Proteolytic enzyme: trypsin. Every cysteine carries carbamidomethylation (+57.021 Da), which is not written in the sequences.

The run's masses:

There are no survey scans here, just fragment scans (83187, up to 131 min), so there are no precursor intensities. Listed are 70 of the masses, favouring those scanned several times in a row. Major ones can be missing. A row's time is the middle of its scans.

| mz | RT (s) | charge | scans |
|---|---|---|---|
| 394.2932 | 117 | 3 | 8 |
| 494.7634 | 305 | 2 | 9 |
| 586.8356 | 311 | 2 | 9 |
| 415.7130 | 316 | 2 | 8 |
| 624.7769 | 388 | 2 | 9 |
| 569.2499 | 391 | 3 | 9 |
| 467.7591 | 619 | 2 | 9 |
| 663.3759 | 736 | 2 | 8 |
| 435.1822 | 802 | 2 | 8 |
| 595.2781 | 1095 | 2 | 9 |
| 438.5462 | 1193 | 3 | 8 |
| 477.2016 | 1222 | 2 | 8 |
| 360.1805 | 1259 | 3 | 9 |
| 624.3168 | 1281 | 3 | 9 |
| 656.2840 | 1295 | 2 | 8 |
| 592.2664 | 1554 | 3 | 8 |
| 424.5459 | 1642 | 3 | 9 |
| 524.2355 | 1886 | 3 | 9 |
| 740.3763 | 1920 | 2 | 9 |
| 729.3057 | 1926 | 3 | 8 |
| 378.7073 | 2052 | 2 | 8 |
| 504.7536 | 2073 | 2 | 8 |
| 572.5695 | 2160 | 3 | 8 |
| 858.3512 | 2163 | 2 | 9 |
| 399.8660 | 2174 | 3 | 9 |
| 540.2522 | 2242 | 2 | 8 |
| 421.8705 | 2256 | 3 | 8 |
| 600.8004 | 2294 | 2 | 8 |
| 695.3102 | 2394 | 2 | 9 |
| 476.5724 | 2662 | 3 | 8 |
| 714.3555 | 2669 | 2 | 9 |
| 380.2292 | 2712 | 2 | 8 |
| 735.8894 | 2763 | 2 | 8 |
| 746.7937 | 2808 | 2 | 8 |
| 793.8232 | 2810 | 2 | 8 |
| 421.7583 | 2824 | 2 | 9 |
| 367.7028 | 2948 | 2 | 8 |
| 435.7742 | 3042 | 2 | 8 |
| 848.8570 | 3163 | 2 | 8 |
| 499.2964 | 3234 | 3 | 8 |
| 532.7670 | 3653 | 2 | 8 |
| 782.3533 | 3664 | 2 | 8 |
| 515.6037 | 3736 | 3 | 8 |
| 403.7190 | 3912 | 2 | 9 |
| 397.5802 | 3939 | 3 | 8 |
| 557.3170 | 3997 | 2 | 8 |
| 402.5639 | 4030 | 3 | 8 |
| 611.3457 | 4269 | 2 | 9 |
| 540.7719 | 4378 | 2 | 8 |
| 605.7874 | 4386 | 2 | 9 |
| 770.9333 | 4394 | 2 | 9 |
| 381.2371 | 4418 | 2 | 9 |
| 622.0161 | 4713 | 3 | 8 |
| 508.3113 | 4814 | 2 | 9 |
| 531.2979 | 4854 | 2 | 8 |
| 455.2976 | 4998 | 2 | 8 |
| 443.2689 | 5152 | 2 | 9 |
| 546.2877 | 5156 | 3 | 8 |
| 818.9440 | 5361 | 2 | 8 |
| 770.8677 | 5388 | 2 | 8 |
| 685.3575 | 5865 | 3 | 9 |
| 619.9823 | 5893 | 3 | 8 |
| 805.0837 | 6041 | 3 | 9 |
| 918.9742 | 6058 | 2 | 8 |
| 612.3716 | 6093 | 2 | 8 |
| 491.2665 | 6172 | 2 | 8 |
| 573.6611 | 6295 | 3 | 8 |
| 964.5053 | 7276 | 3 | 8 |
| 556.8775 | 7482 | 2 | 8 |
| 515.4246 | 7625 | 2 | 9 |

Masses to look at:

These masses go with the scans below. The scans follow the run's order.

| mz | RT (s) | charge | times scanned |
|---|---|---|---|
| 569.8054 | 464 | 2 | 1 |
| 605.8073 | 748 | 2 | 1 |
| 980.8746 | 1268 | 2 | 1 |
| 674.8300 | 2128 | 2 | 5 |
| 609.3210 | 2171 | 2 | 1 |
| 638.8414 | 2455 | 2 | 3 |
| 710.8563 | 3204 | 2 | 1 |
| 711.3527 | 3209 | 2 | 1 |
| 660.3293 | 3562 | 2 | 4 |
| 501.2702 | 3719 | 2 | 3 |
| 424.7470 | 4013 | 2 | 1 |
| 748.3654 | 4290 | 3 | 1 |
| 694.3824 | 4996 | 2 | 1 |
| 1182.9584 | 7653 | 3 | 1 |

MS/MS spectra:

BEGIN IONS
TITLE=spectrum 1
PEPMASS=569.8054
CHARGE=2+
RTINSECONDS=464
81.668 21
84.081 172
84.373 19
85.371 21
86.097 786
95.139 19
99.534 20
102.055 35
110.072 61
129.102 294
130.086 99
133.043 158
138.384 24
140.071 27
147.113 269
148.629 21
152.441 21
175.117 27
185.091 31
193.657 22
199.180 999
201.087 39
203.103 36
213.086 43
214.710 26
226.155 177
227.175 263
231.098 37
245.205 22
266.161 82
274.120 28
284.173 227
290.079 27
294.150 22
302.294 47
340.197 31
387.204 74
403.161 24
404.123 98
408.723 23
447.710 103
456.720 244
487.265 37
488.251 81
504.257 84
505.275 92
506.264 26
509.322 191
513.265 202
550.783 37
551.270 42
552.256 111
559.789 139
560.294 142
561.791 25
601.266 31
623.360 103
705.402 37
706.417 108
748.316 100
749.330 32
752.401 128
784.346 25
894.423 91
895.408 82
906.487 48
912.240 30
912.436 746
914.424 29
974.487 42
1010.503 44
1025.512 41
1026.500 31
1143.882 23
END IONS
Fragment ions: imm K-NH3 84.08, imm L/I 86.10, imm E 102.06, imm H 110.07, y1-H2O 129.10, y1-NH3 130.09, imm C(cam) 133.04, y1 147.11, a2 199.18, int(PK) 226.16, b2 227.18, y2-H2O 266.16, int(IC) 274.12, y2 284.17, int(CE) 290.08, int(NPK) 340.20, b3 387.20, int(ICE) 403.16, int(CEN) 404.12, y7-H2O++ 447.71, y7++ 456.72, y8-H2O++ 504.26, y4 509.32, y8++ 513.27, y5 623.36, y6 752.40, y7-H2O 894.42, y7-NH3 895.41, y7 912.44, b8-H2O 974.49, y8 1025.51
Peptide matches:
#1 IICENPKHK: confident, 99%

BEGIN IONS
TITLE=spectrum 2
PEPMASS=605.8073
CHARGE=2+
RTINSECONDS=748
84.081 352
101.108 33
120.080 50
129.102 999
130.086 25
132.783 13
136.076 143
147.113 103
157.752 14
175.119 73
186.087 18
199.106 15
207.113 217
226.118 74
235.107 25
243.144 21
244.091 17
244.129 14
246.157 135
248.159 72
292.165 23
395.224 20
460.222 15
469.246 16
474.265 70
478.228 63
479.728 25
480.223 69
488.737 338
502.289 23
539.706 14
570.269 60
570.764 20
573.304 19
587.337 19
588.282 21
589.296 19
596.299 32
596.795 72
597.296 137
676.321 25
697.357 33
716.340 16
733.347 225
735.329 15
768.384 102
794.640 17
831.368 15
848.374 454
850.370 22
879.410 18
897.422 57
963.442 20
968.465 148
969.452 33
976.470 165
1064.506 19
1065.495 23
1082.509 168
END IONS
Fragment ions: imm K-NH3 84.08, a1 101.11, imm F 120.08, y1-H2O 129.10, y1-NH3 130.09, y1 147.11, b2-NH3 226.12, b2 243.14, y2 248.16, y3 395.22, y6 596.30, prec-H2O++ 596.80, prec-NH3++ 597.30, y7 697.36, y8 768.38, y9-H2O 879.41, y9 897.42, b10 963.44, y10 968.47, b11 1064.51, y11-NH3 1065.50, y11 1082.51
Peptide matches:
#1 KNAEATGGSFTK: confident, 99%

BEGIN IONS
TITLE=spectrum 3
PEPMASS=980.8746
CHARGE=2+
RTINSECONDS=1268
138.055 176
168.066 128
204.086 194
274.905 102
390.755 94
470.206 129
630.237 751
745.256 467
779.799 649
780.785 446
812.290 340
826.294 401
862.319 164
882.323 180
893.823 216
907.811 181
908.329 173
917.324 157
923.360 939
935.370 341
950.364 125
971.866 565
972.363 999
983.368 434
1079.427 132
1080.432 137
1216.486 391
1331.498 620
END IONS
Fragment ions: y3 470.21, y4 630.24, y5 745.26, y11++ 779.80, b13++ 826.29, y6 882.32, b14++ 907.81, y14++ 923.36, prec-H2O++ 971.87, prec-NH3++ 972.36, y7 983.37, b9 1079.43, b9 13C 1080.43, b10 1216.49, b11 1331.50
Peptide matches:
#1 DATDRCCVTHDCCYK: confident, 99%

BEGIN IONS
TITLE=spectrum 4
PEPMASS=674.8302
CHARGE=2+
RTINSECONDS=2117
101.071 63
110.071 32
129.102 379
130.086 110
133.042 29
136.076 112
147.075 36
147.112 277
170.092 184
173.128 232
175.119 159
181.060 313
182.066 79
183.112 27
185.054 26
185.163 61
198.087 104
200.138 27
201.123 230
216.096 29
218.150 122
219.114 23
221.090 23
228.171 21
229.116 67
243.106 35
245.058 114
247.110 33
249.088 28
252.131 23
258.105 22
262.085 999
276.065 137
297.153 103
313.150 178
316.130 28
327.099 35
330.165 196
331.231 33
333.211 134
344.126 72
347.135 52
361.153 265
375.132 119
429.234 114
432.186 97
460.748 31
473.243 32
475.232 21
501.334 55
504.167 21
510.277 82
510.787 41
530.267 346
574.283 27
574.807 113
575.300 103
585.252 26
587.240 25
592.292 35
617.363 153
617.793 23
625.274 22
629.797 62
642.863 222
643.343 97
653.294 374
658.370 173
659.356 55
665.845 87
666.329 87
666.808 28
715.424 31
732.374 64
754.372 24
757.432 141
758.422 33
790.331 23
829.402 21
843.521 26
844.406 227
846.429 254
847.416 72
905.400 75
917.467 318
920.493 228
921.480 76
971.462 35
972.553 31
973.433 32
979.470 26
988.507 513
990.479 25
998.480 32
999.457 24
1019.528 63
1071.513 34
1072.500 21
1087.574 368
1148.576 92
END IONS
Fragment ions: y1-H2O 129.10, y1-NH3 130.09, y1 147.11, b2-CH4SO 198.09, y2-H2O 228.17, b2-NH3 245.06, b2 262.09, b3-CH4SO 297.15, y3 333.21, b3-NH3 344.13, b3 361.15, b4 432.19, y6 617.36, y8-NH3 829.40, y8 846.43, y9 917.47, y10 988.51, y11 1087.57
Peptide matches:
#1 NM[Oxidation]VAANDGNISVK: confident, 99%

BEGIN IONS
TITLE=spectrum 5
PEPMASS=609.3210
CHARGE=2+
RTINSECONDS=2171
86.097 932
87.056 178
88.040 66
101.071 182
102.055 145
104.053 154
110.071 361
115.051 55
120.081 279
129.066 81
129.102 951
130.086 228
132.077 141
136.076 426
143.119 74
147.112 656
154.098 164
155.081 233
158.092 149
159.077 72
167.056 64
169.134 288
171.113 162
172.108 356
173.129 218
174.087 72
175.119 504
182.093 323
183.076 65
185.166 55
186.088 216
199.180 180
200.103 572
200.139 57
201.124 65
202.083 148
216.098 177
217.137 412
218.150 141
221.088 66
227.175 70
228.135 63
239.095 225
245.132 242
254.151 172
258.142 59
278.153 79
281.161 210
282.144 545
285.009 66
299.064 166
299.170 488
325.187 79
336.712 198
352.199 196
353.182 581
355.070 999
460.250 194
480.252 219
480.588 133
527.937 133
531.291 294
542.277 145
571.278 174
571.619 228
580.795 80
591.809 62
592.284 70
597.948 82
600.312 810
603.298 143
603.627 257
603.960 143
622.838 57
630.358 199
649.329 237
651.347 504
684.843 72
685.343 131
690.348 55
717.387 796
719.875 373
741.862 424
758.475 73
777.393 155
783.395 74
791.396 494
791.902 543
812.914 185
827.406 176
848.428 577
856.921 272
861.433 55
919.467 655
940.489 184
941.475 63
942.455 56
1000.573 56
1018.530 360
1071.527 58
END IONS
Fragment ions: imm N 87.06, a1 101.07, imm M 104.05, y1-H2O 129.10, y1-NH3 130.09, y1 147.11, a2 172.11, b2-H2O 182.09, b2-NH3 183.08, b2 200.10, y2-H2O 200.14, y2-NH3 201.12, y2 218.15, int(SVA) 258.14, b3-H2O 281.16, b3-NH3 282.14, b3 299.17, b4-H2O 352.20, b4-NH3 353.18, y4 460.25, y5 531.29, prec-H2O++ 600.31, y6 630.36, y7 717.39, y8 848.43, y9 919.47, y10 1018.53, b11 1071.53
Peptide matches:
#1 QAVAMSVANQAK: confident, 99%

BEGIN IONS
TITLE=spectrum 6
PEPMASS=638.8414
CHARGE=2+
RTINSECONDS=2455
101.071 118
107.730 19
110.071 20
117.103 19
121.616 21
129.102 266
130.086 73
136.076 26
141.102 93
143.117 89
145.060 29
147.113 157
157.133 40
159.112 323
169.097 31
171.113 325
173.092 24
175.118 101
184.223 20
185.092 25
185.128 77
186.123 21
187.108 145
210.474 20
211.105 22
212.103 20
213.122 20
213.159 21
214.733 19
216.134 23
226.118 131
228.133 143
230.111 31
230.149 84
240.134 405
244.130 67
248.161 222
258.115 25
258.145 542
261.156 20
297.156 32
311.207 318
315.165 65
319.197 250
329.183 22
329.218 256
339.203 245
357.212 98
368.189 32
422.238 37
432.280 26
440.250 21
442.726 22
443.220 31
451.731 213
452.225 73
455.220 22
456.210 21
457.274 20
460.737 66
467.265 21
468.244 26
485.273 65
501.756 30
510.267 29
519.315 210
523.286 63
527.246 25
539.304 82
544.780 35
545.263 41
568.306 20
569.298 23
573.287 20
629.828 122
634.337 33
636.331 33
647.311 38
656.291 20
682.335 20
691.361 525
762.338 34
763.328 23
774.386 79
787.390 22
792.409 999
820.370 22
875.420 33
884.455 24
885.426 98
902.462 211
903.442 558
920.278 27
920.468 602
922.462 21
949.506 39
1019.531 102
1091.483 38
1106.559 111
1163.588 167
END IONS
Fragment ions: imm Q 101.07, y1-H2O 129.10, y1-NH3 130.09, a2 143.12, int(GS) 145.06, y1 147.11, int(LA-CO) 157.13, int(SV-CO) 159.11, int(SV-H2O) 169.10, b2 171.11, int(AT) 173.09, int(LA) 185.13, int(SV) 187.11, int(QT-H2O) 212.10, int(GSV-H2O) 226.12, int(VQ) 228.13, int(QT) 230.11, a3 230.15, b3-H2O 240.13, int(GSV) 244.13, y2 248.16, b3 258.15, int(SVQ-H2O) 297.16, int(SVQ) 315.17, y3 319.20, int(VQT) 329.18, a4 329.22, b4-H2O 339.20, b4 357.21, y4 432.28, y9-H2O++ 451.73, y9-NH3++ 452.23, a5 457.27, y9++ 460.74, b5-H2O 467.27, b5-NH3 468.24, b5 485.27, y10-NH3++ 501.76, y10++ 510.27, y5 519.32, y11-H2O++ 544.78, b6-H2O 568.31, b6-NH3 569.30, y12-H2O++ 573.29, prec-H2O++ 629.83, y6 634.34, y7 691.36, y8 792.41, y9-H2O 902.46, y9-NH3 903.44, y9 920.47, y10 1019.53, y11 1106.56, y12 1163.59
Peptide matches:
#1 LGSVQTGDSLATK: confident, 99%

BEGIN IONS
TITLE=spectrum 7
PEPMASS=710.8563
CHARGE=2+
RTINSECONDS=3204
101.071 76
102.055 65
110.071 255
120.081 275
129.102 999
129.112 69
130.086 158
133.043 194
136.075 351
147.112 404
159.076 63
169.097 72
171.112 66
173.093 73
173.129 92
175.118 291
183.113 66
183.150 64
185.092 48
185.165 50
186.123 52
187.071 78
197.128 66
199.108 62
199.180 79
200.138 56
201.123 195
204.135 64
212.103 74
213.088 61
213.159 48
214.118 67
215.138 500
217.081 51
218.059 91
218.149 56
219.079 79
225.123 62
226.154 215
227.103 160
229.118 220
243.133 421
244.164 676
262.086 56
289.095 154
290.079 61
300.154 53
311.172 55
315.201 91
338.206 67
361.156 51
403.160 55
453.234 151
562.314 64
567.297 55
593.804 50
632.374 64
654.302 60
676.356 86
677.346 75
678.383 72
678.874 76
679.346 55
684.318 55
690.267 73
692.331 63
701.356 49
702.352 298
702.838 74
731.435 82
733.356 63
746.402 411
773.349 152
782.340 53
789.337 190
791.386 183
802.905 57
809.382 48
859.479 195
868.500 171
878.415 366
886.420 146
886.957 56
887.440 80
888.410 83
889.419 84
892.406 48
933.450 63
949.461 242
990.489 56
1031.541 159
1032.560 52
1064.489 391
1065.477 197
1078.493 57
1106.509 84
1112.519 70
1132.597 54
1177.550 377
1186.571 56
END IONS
Fragment ions: imm H 110.07, imm F 120.08, y1-H2O 129.10, y1-NH3 130.09, a1 133.04, imm Y 136.08, y1 147.11, b2 218.06, y2-H2O 226.15, y2 244.16, b3 289.10, y3 315.20, y6 632.37, b6 690.27, prec-NH3++ 702.35, y7 731.44, b7 789.34, y8 868.50, b8 888.41, b8 13C 889.42, b10 1106.51, y10 1132.60, b11 1177.55
Peptide matches:
#1 CGATYHVVFAAPK: confident, 99%

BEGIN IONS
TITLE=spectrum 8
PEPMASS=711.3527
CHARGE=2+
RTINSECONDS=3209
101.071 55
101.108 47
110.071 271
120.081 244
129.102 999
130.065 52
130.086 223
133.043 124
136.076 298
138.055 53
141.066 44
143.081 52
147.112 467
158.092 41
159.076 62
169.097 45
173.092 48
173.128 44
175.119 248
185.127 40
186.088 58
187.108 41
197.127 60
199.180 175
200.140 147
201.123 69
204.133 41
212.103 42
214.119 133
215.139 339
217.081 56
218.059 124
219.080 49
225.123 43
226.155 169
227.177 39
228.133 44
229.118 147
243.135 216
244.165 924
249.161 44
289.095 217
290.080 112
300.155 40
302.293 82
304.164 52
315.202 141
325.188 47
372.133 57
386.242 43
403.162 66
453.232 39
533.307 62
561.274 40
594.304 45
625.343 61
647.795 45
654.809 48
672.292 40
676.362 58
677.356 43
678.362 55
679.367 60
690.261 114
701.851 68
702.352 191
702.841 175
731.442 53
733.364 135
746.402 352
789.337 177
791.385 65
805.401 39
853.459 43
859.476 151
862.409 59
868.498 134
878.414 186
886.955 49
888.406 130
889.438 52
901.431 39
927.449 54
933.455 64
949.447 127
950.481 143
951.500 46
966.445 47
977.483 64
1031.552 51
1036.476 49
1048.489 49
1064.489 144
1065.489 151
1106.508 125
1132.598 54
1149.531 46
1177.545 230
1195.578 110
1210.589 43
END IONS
Fragment ions: imm K 101.11, imm H 110.07, imm F 120.08, y1-H2O 129.10, y1-NH3 130.09, a1 133.04, imm Y 136.08, y1 147.11, b2 218.06, y2-H2O 226.16, y2 244.17, b3 289.10, y3 315.20, b4-H2O 372.13, y4 386.24, y5 533.31, b6 690.26, prec-H2O++ 701.85, prec-NH3++ 702.35, y7 731.44, b7 789.34, y8 868.50, b8 888.41, y9 1031.55, b10 1106.51, y10 1132.60, b11 1177.55
Peptide matches:
#1 CGATYHVVFAAPK isolated at M+1: probable, 90%

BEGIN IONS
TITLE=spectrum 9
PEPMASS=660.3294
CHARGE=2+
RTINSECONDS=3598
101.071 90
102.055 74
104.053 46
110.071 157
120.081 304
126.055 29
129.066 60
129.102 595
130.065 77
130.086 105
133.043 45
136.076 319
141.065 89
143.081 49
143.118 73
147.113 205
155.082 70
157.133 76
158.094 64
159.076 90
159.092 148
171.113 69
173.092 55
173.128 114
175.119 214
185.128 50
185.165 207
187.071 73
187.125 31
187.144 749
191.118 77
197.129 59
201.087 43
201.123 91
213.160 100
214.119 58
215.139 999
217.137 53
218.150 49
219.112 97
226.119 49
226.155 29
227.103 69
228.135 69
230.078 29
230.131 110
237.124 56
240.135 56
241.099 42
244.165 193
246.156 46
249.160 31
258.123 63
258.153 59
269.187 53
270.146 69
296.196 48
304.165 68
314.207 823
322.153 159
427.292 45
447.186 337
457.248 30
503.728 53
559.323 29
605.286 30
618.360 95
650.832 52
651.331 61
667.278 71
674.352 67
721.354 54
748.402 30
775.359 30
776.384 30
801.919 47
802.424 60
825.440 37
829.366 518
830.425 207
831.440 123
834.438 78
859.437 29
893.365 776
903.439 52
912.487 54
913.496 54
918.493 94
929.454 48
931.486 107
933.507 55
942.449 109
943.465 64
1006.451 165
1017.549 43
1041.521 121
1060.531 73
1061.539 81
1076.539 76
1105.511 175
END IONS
Fragment ions: imm E 102.06, imm M 104.05, y1-NH3 158.09, y1 175.12, a2 187.14, b2-H2O 197.13, b2 215.14, y2-CH4SO 258.15, b3-H2O 296.20, b3 314.21, y2 322.15, b4 427.29, y7++ 447.19, y8++ 503.73, y7-CH4SO 829.37, y7 893.37, y8-CH4SO 942.45, y8 1006.45, y9-CH4SO 1041.52, y9 1105.51
Peptide matches:
#1 TIVLPETEDM[Oxidation]R: confident, 99%

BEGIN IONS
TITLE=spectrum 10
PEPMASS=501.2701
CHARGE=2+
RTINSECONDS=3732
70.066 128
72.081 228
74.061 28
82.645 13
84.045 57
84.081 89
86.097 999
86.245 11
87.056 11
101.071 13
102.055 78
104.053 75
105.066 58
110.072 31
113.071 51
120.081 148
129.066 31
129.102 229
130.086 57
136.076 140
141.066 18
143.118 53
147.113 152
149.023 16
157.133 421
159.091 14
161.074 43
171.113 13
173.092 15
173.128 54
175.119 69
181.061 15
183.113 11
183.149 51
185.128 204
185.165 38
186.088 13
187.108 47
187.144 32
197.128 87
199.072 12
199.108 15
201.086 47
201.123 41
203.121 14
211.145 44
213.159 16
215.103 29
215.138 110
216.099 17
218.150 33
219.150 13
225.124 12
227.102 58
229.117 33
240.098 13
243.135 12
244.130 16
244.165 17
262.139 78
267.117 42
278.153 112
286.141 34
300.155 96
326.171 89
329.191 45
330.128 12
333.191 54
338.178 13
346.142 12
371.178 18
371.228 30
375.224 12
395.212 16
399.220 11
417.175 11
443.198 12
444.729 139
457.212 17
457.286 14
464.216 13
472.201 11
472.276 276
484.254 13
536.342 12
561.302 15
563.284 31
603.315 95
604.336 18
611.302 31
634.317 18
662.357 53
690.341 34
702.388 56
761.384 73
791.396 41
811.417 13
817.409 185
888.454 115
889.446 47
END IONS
Fragment ions: imm P 70.07, imm V 72.08, imm K-NH3 84.08, imm L/I 86.10, imm M 104.05, y1-H2O 129.10, y1-NH3 130.09, y1 147.11, a2 157.13, b2 185.13, int(DV-CO) 187.11, int(ID-CO) 201.12, int(DV) 215.10, int(ID) 229.12, y2-H2O 244.13, y2 262.14, int(ADV) 286.14, b3 300.16, int(PID) 326.17, int(DVM) 346.14, a4 371.23, y3 375.22, b4 399.22, int(DVMP) 443.20, y8++ 444.73, int(MPID) 457.21, y4 472.28, y5 603.32, y6 702.39, y7 817.41, y8 888.45
Peptide matches:
#1 LADVMPIDK: confident, 99%
Likely co-fragmented peptide: LPEVVDAMK, 2+, precursor 501.27. Ions: b2 211.15, y2 278.15, y4 464.22, y5 563.28, y6 662.36, y7 791.40

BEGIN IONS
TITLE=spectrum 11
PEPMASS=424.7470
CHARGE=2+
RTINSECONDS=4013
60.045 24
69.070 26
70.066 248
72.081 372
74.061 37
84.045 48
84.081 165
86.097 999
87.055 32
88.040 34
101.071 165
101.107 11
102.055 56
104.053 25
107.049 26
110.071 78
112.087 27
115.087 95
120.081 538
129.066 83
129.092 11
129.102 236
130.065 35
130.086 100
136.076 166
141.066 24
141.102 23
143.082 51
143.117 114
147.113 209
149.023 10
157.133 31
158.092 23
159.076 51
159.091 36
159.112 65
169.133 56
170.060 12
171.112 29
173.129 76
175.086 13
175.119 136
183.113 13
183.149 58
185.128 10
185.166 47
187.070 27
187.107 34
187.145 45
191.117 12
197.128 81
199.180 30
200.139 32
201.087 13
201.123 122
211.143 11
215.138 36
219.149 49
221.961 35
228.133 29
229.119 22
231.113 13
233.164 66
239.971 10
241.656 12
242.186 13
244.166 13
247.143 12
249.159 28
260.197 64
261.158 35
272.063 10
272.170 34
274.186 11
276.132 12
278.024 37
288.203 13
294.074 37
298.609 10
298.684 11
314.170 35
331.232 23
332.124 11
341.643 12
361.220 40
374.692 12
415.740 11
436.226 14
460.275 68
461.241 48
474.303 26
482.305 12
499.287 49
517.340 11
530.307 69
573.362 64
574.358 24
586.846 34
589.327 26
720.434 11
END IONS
Fragment ions: imm E-H2O 84.05, imm K-NH3 84.08, imm L/I 86.10, a2 101.07, imm K 101.11, imm E 102.06, imm F 120.08, b2 129.07, y1-H2O 129.10, y1-NH3 130.09, y1 147.11, y2-H2O 242.19, y2 260.20, b3 276.13, int(LEA) 314.17, y3 331.23, prec-H2O++ 415.74, y4 460.28, int(AFLE) 461.24, y5 573.36, y6 720.43
Peptide matches:
#1 GAFLEAIK: probable, 85%
Likely co-fragmented peptide: KAEGIIADLSVR, 3+, precursor 424.58. Ions: y1 175.12, b2 200.14, y2 274.19, y3 361.22, y4 474.30, b5 499.29, y5 589.33

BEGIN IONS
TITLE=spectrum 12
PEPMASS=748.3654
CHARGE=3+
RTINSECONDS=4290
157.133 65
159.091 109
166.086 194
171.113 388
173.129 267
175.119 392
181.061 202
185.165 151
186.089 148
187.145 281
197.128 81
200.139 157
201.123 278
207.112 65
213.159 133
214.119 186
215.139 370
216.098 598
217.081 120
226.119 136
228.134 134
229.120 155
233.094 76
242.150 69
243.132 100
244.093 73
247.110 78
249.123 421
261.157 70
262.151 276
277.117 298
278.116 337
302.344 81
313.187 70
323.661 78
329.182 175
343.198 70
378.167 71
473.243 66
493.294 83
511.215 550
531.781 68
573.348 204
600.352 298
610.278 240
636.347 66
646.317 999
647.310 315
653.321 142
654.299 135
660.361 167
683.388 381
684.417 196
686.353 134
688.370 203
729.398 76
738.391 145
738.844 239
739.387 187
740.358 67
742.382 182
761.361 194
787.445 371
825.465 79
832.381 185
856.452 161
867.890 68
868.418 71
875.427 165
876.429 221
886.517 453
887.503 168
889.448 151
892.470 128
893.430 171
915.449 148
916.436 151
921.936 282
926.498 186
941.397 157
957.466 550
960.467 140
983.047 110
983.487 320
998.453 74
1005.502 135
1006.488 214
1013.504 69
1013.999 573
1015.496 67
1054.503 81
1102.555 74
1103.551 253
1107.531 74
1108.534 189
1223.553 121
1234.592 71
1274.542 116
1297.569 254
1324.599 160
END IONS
Fragment ions: y1 175.12, a2 249.12, y2 262.15, b2 277.12, y6++ 323.66, b3 378.17, b4-H2O 473.24, y6 646.32, y8 832.38, y16++ 876.43, y18++ 983.49
Peptide matches:
#1 FETLQLHVGQEQADPATDSR isolated at M+1: likely, 80%

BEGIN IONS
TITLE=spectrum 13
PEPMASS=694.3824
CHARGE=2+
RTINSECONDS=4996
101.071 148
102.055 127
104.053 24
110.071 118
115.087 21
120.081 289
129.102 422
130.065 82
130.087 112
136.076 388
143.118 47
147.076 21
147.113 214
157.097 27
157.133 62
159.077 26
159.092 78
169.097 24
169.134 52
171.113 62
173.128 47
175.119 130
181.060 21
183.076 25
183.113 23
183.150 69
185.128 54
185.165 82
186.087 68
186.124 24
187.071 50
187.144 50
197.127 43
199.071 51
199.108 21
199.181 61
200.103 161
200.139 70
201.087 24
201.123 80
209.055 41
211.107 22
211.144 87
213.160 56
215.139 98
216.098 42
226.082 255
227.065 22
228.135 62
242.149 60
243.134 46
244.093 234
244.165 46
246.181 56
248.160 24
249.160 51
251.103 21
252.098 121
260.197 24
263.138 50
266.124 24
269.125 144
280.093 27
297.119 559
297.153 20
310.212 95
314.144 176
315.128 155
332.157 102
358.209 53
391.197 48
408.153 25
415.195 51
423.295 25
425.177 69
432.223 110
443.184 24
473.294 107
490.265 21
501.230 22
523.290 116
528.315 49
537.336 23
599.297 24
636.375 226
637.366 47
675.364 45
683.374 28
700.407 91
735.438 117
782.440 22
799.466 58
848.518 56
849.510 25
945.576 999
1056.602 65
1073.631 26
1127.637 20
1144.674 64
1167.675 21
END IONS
Fragment ions: imm Q 101.07, a1 102.06, y1-H2O 129.10, y1-NH3 130.09, imm Y 136.08, y1 147.11, int(PL-CO) 183.15, int(LV-CO) 185.17, int(NA) 186.09, int(AQ) 200.10, int(LN-CO) 200.14, int(PL) 211.14, int(LV) 213.16, a2 216.10, b2-H2O 226.08, b2-NH3 227.07, int(LN) 228.14, b2 244.09, y2 246.18, int(YV) 263.14, b3-H2O 297.12, int(AQP) 297.15, int(PLV) 310.21, int(NAQ) 314.14, b3 315.13, int(LNY) 391.20, a4 415.20, int(PLVL) 423.30, b4-H2O 425.18, b4 443.18, y8++ 473.29, int(VLNY) 490.27, y4 523.29, int(PLVLN) 537.34, y5 636.38, int(PLVLNY) 700.41, y6 735.44, y7 848.52, y8 945.58, y9-NH3 1056.60, y9 1073.63, y10-NH3 1127.64, y10 1144.67
Peptide matches:
#1 ENAQPLVLNYVK: confident, 99%

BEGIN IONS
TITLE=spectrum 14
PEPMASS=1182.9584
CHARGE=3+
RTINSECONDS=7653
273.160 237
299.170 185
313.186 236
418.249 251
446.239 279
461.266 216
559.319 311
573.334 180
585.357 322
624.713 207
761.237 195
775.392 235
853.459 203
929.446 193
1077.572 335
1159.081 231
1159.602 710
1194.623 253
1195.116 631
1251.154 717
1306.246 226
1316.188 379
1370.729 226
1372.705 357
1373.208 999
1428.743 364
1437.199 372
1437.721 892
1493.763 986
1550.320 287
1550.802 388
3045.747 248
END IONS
Fragment ions: b4 299.17, b5 446.24, y5 461.27, b6 559.32, y20++ 1077.57, y22++ 1194.62, y22++ 13C 1195.12, y23++ 1251.15, y25++ 1373.21, y26++ 1437.72, y28++ 1550.80
Peptide matches:
#1 AVAGFLLEN[Deamidated]EIAYIQEAVENPERPFVAILGGSK isolated at M+1: possible, 60%
#2 AVAGFLLENEIAYIQEAVENPERPFVAILGGSK isolated at M+2: unlikely, 20%
#3 AVAGFLLENEIAYIQEAVEN[Deamidated]PERPFVAILGGSK isolated at M+1: unlikely, 5%

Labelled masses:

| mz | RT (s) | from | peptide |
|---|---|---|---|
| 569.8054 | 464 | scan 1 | IICENPKHK |
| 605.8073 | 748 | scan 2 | KNAEATGGSFTK |
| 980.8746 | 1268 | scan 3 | DATDRCCVTHDCCYK |
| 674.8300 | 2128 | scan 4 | NM[Oxidation]VAANDGNISVK |
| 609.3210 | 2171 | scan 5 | QAVAMSVANQAK |
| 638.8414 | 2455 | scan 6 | LGSVQTGDSLATK |
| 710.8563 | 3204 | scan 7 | CGATYHVVFAAPK |
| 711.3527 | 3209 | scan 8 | CGATYHVVFAAPK isolated at M+1 |
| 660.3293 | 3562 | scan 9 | TIVLPETEDM[Oxidation]R |
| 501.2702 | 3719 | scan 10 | LADVMPIDK |
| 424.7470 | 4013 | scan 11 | GAFLEAIK |
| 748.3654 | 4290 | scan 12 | FETLQLHVGQEQADPATDSR isolated at M+1 (uncertain) |
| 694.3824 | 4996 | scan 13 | ENAQPLVLNYVK |
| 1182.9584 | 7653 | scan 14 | AVAGFLLEN[Deamidated]EIAYIQEAVENPERPFVAILGGSK isolated at M+1 (uncertain) |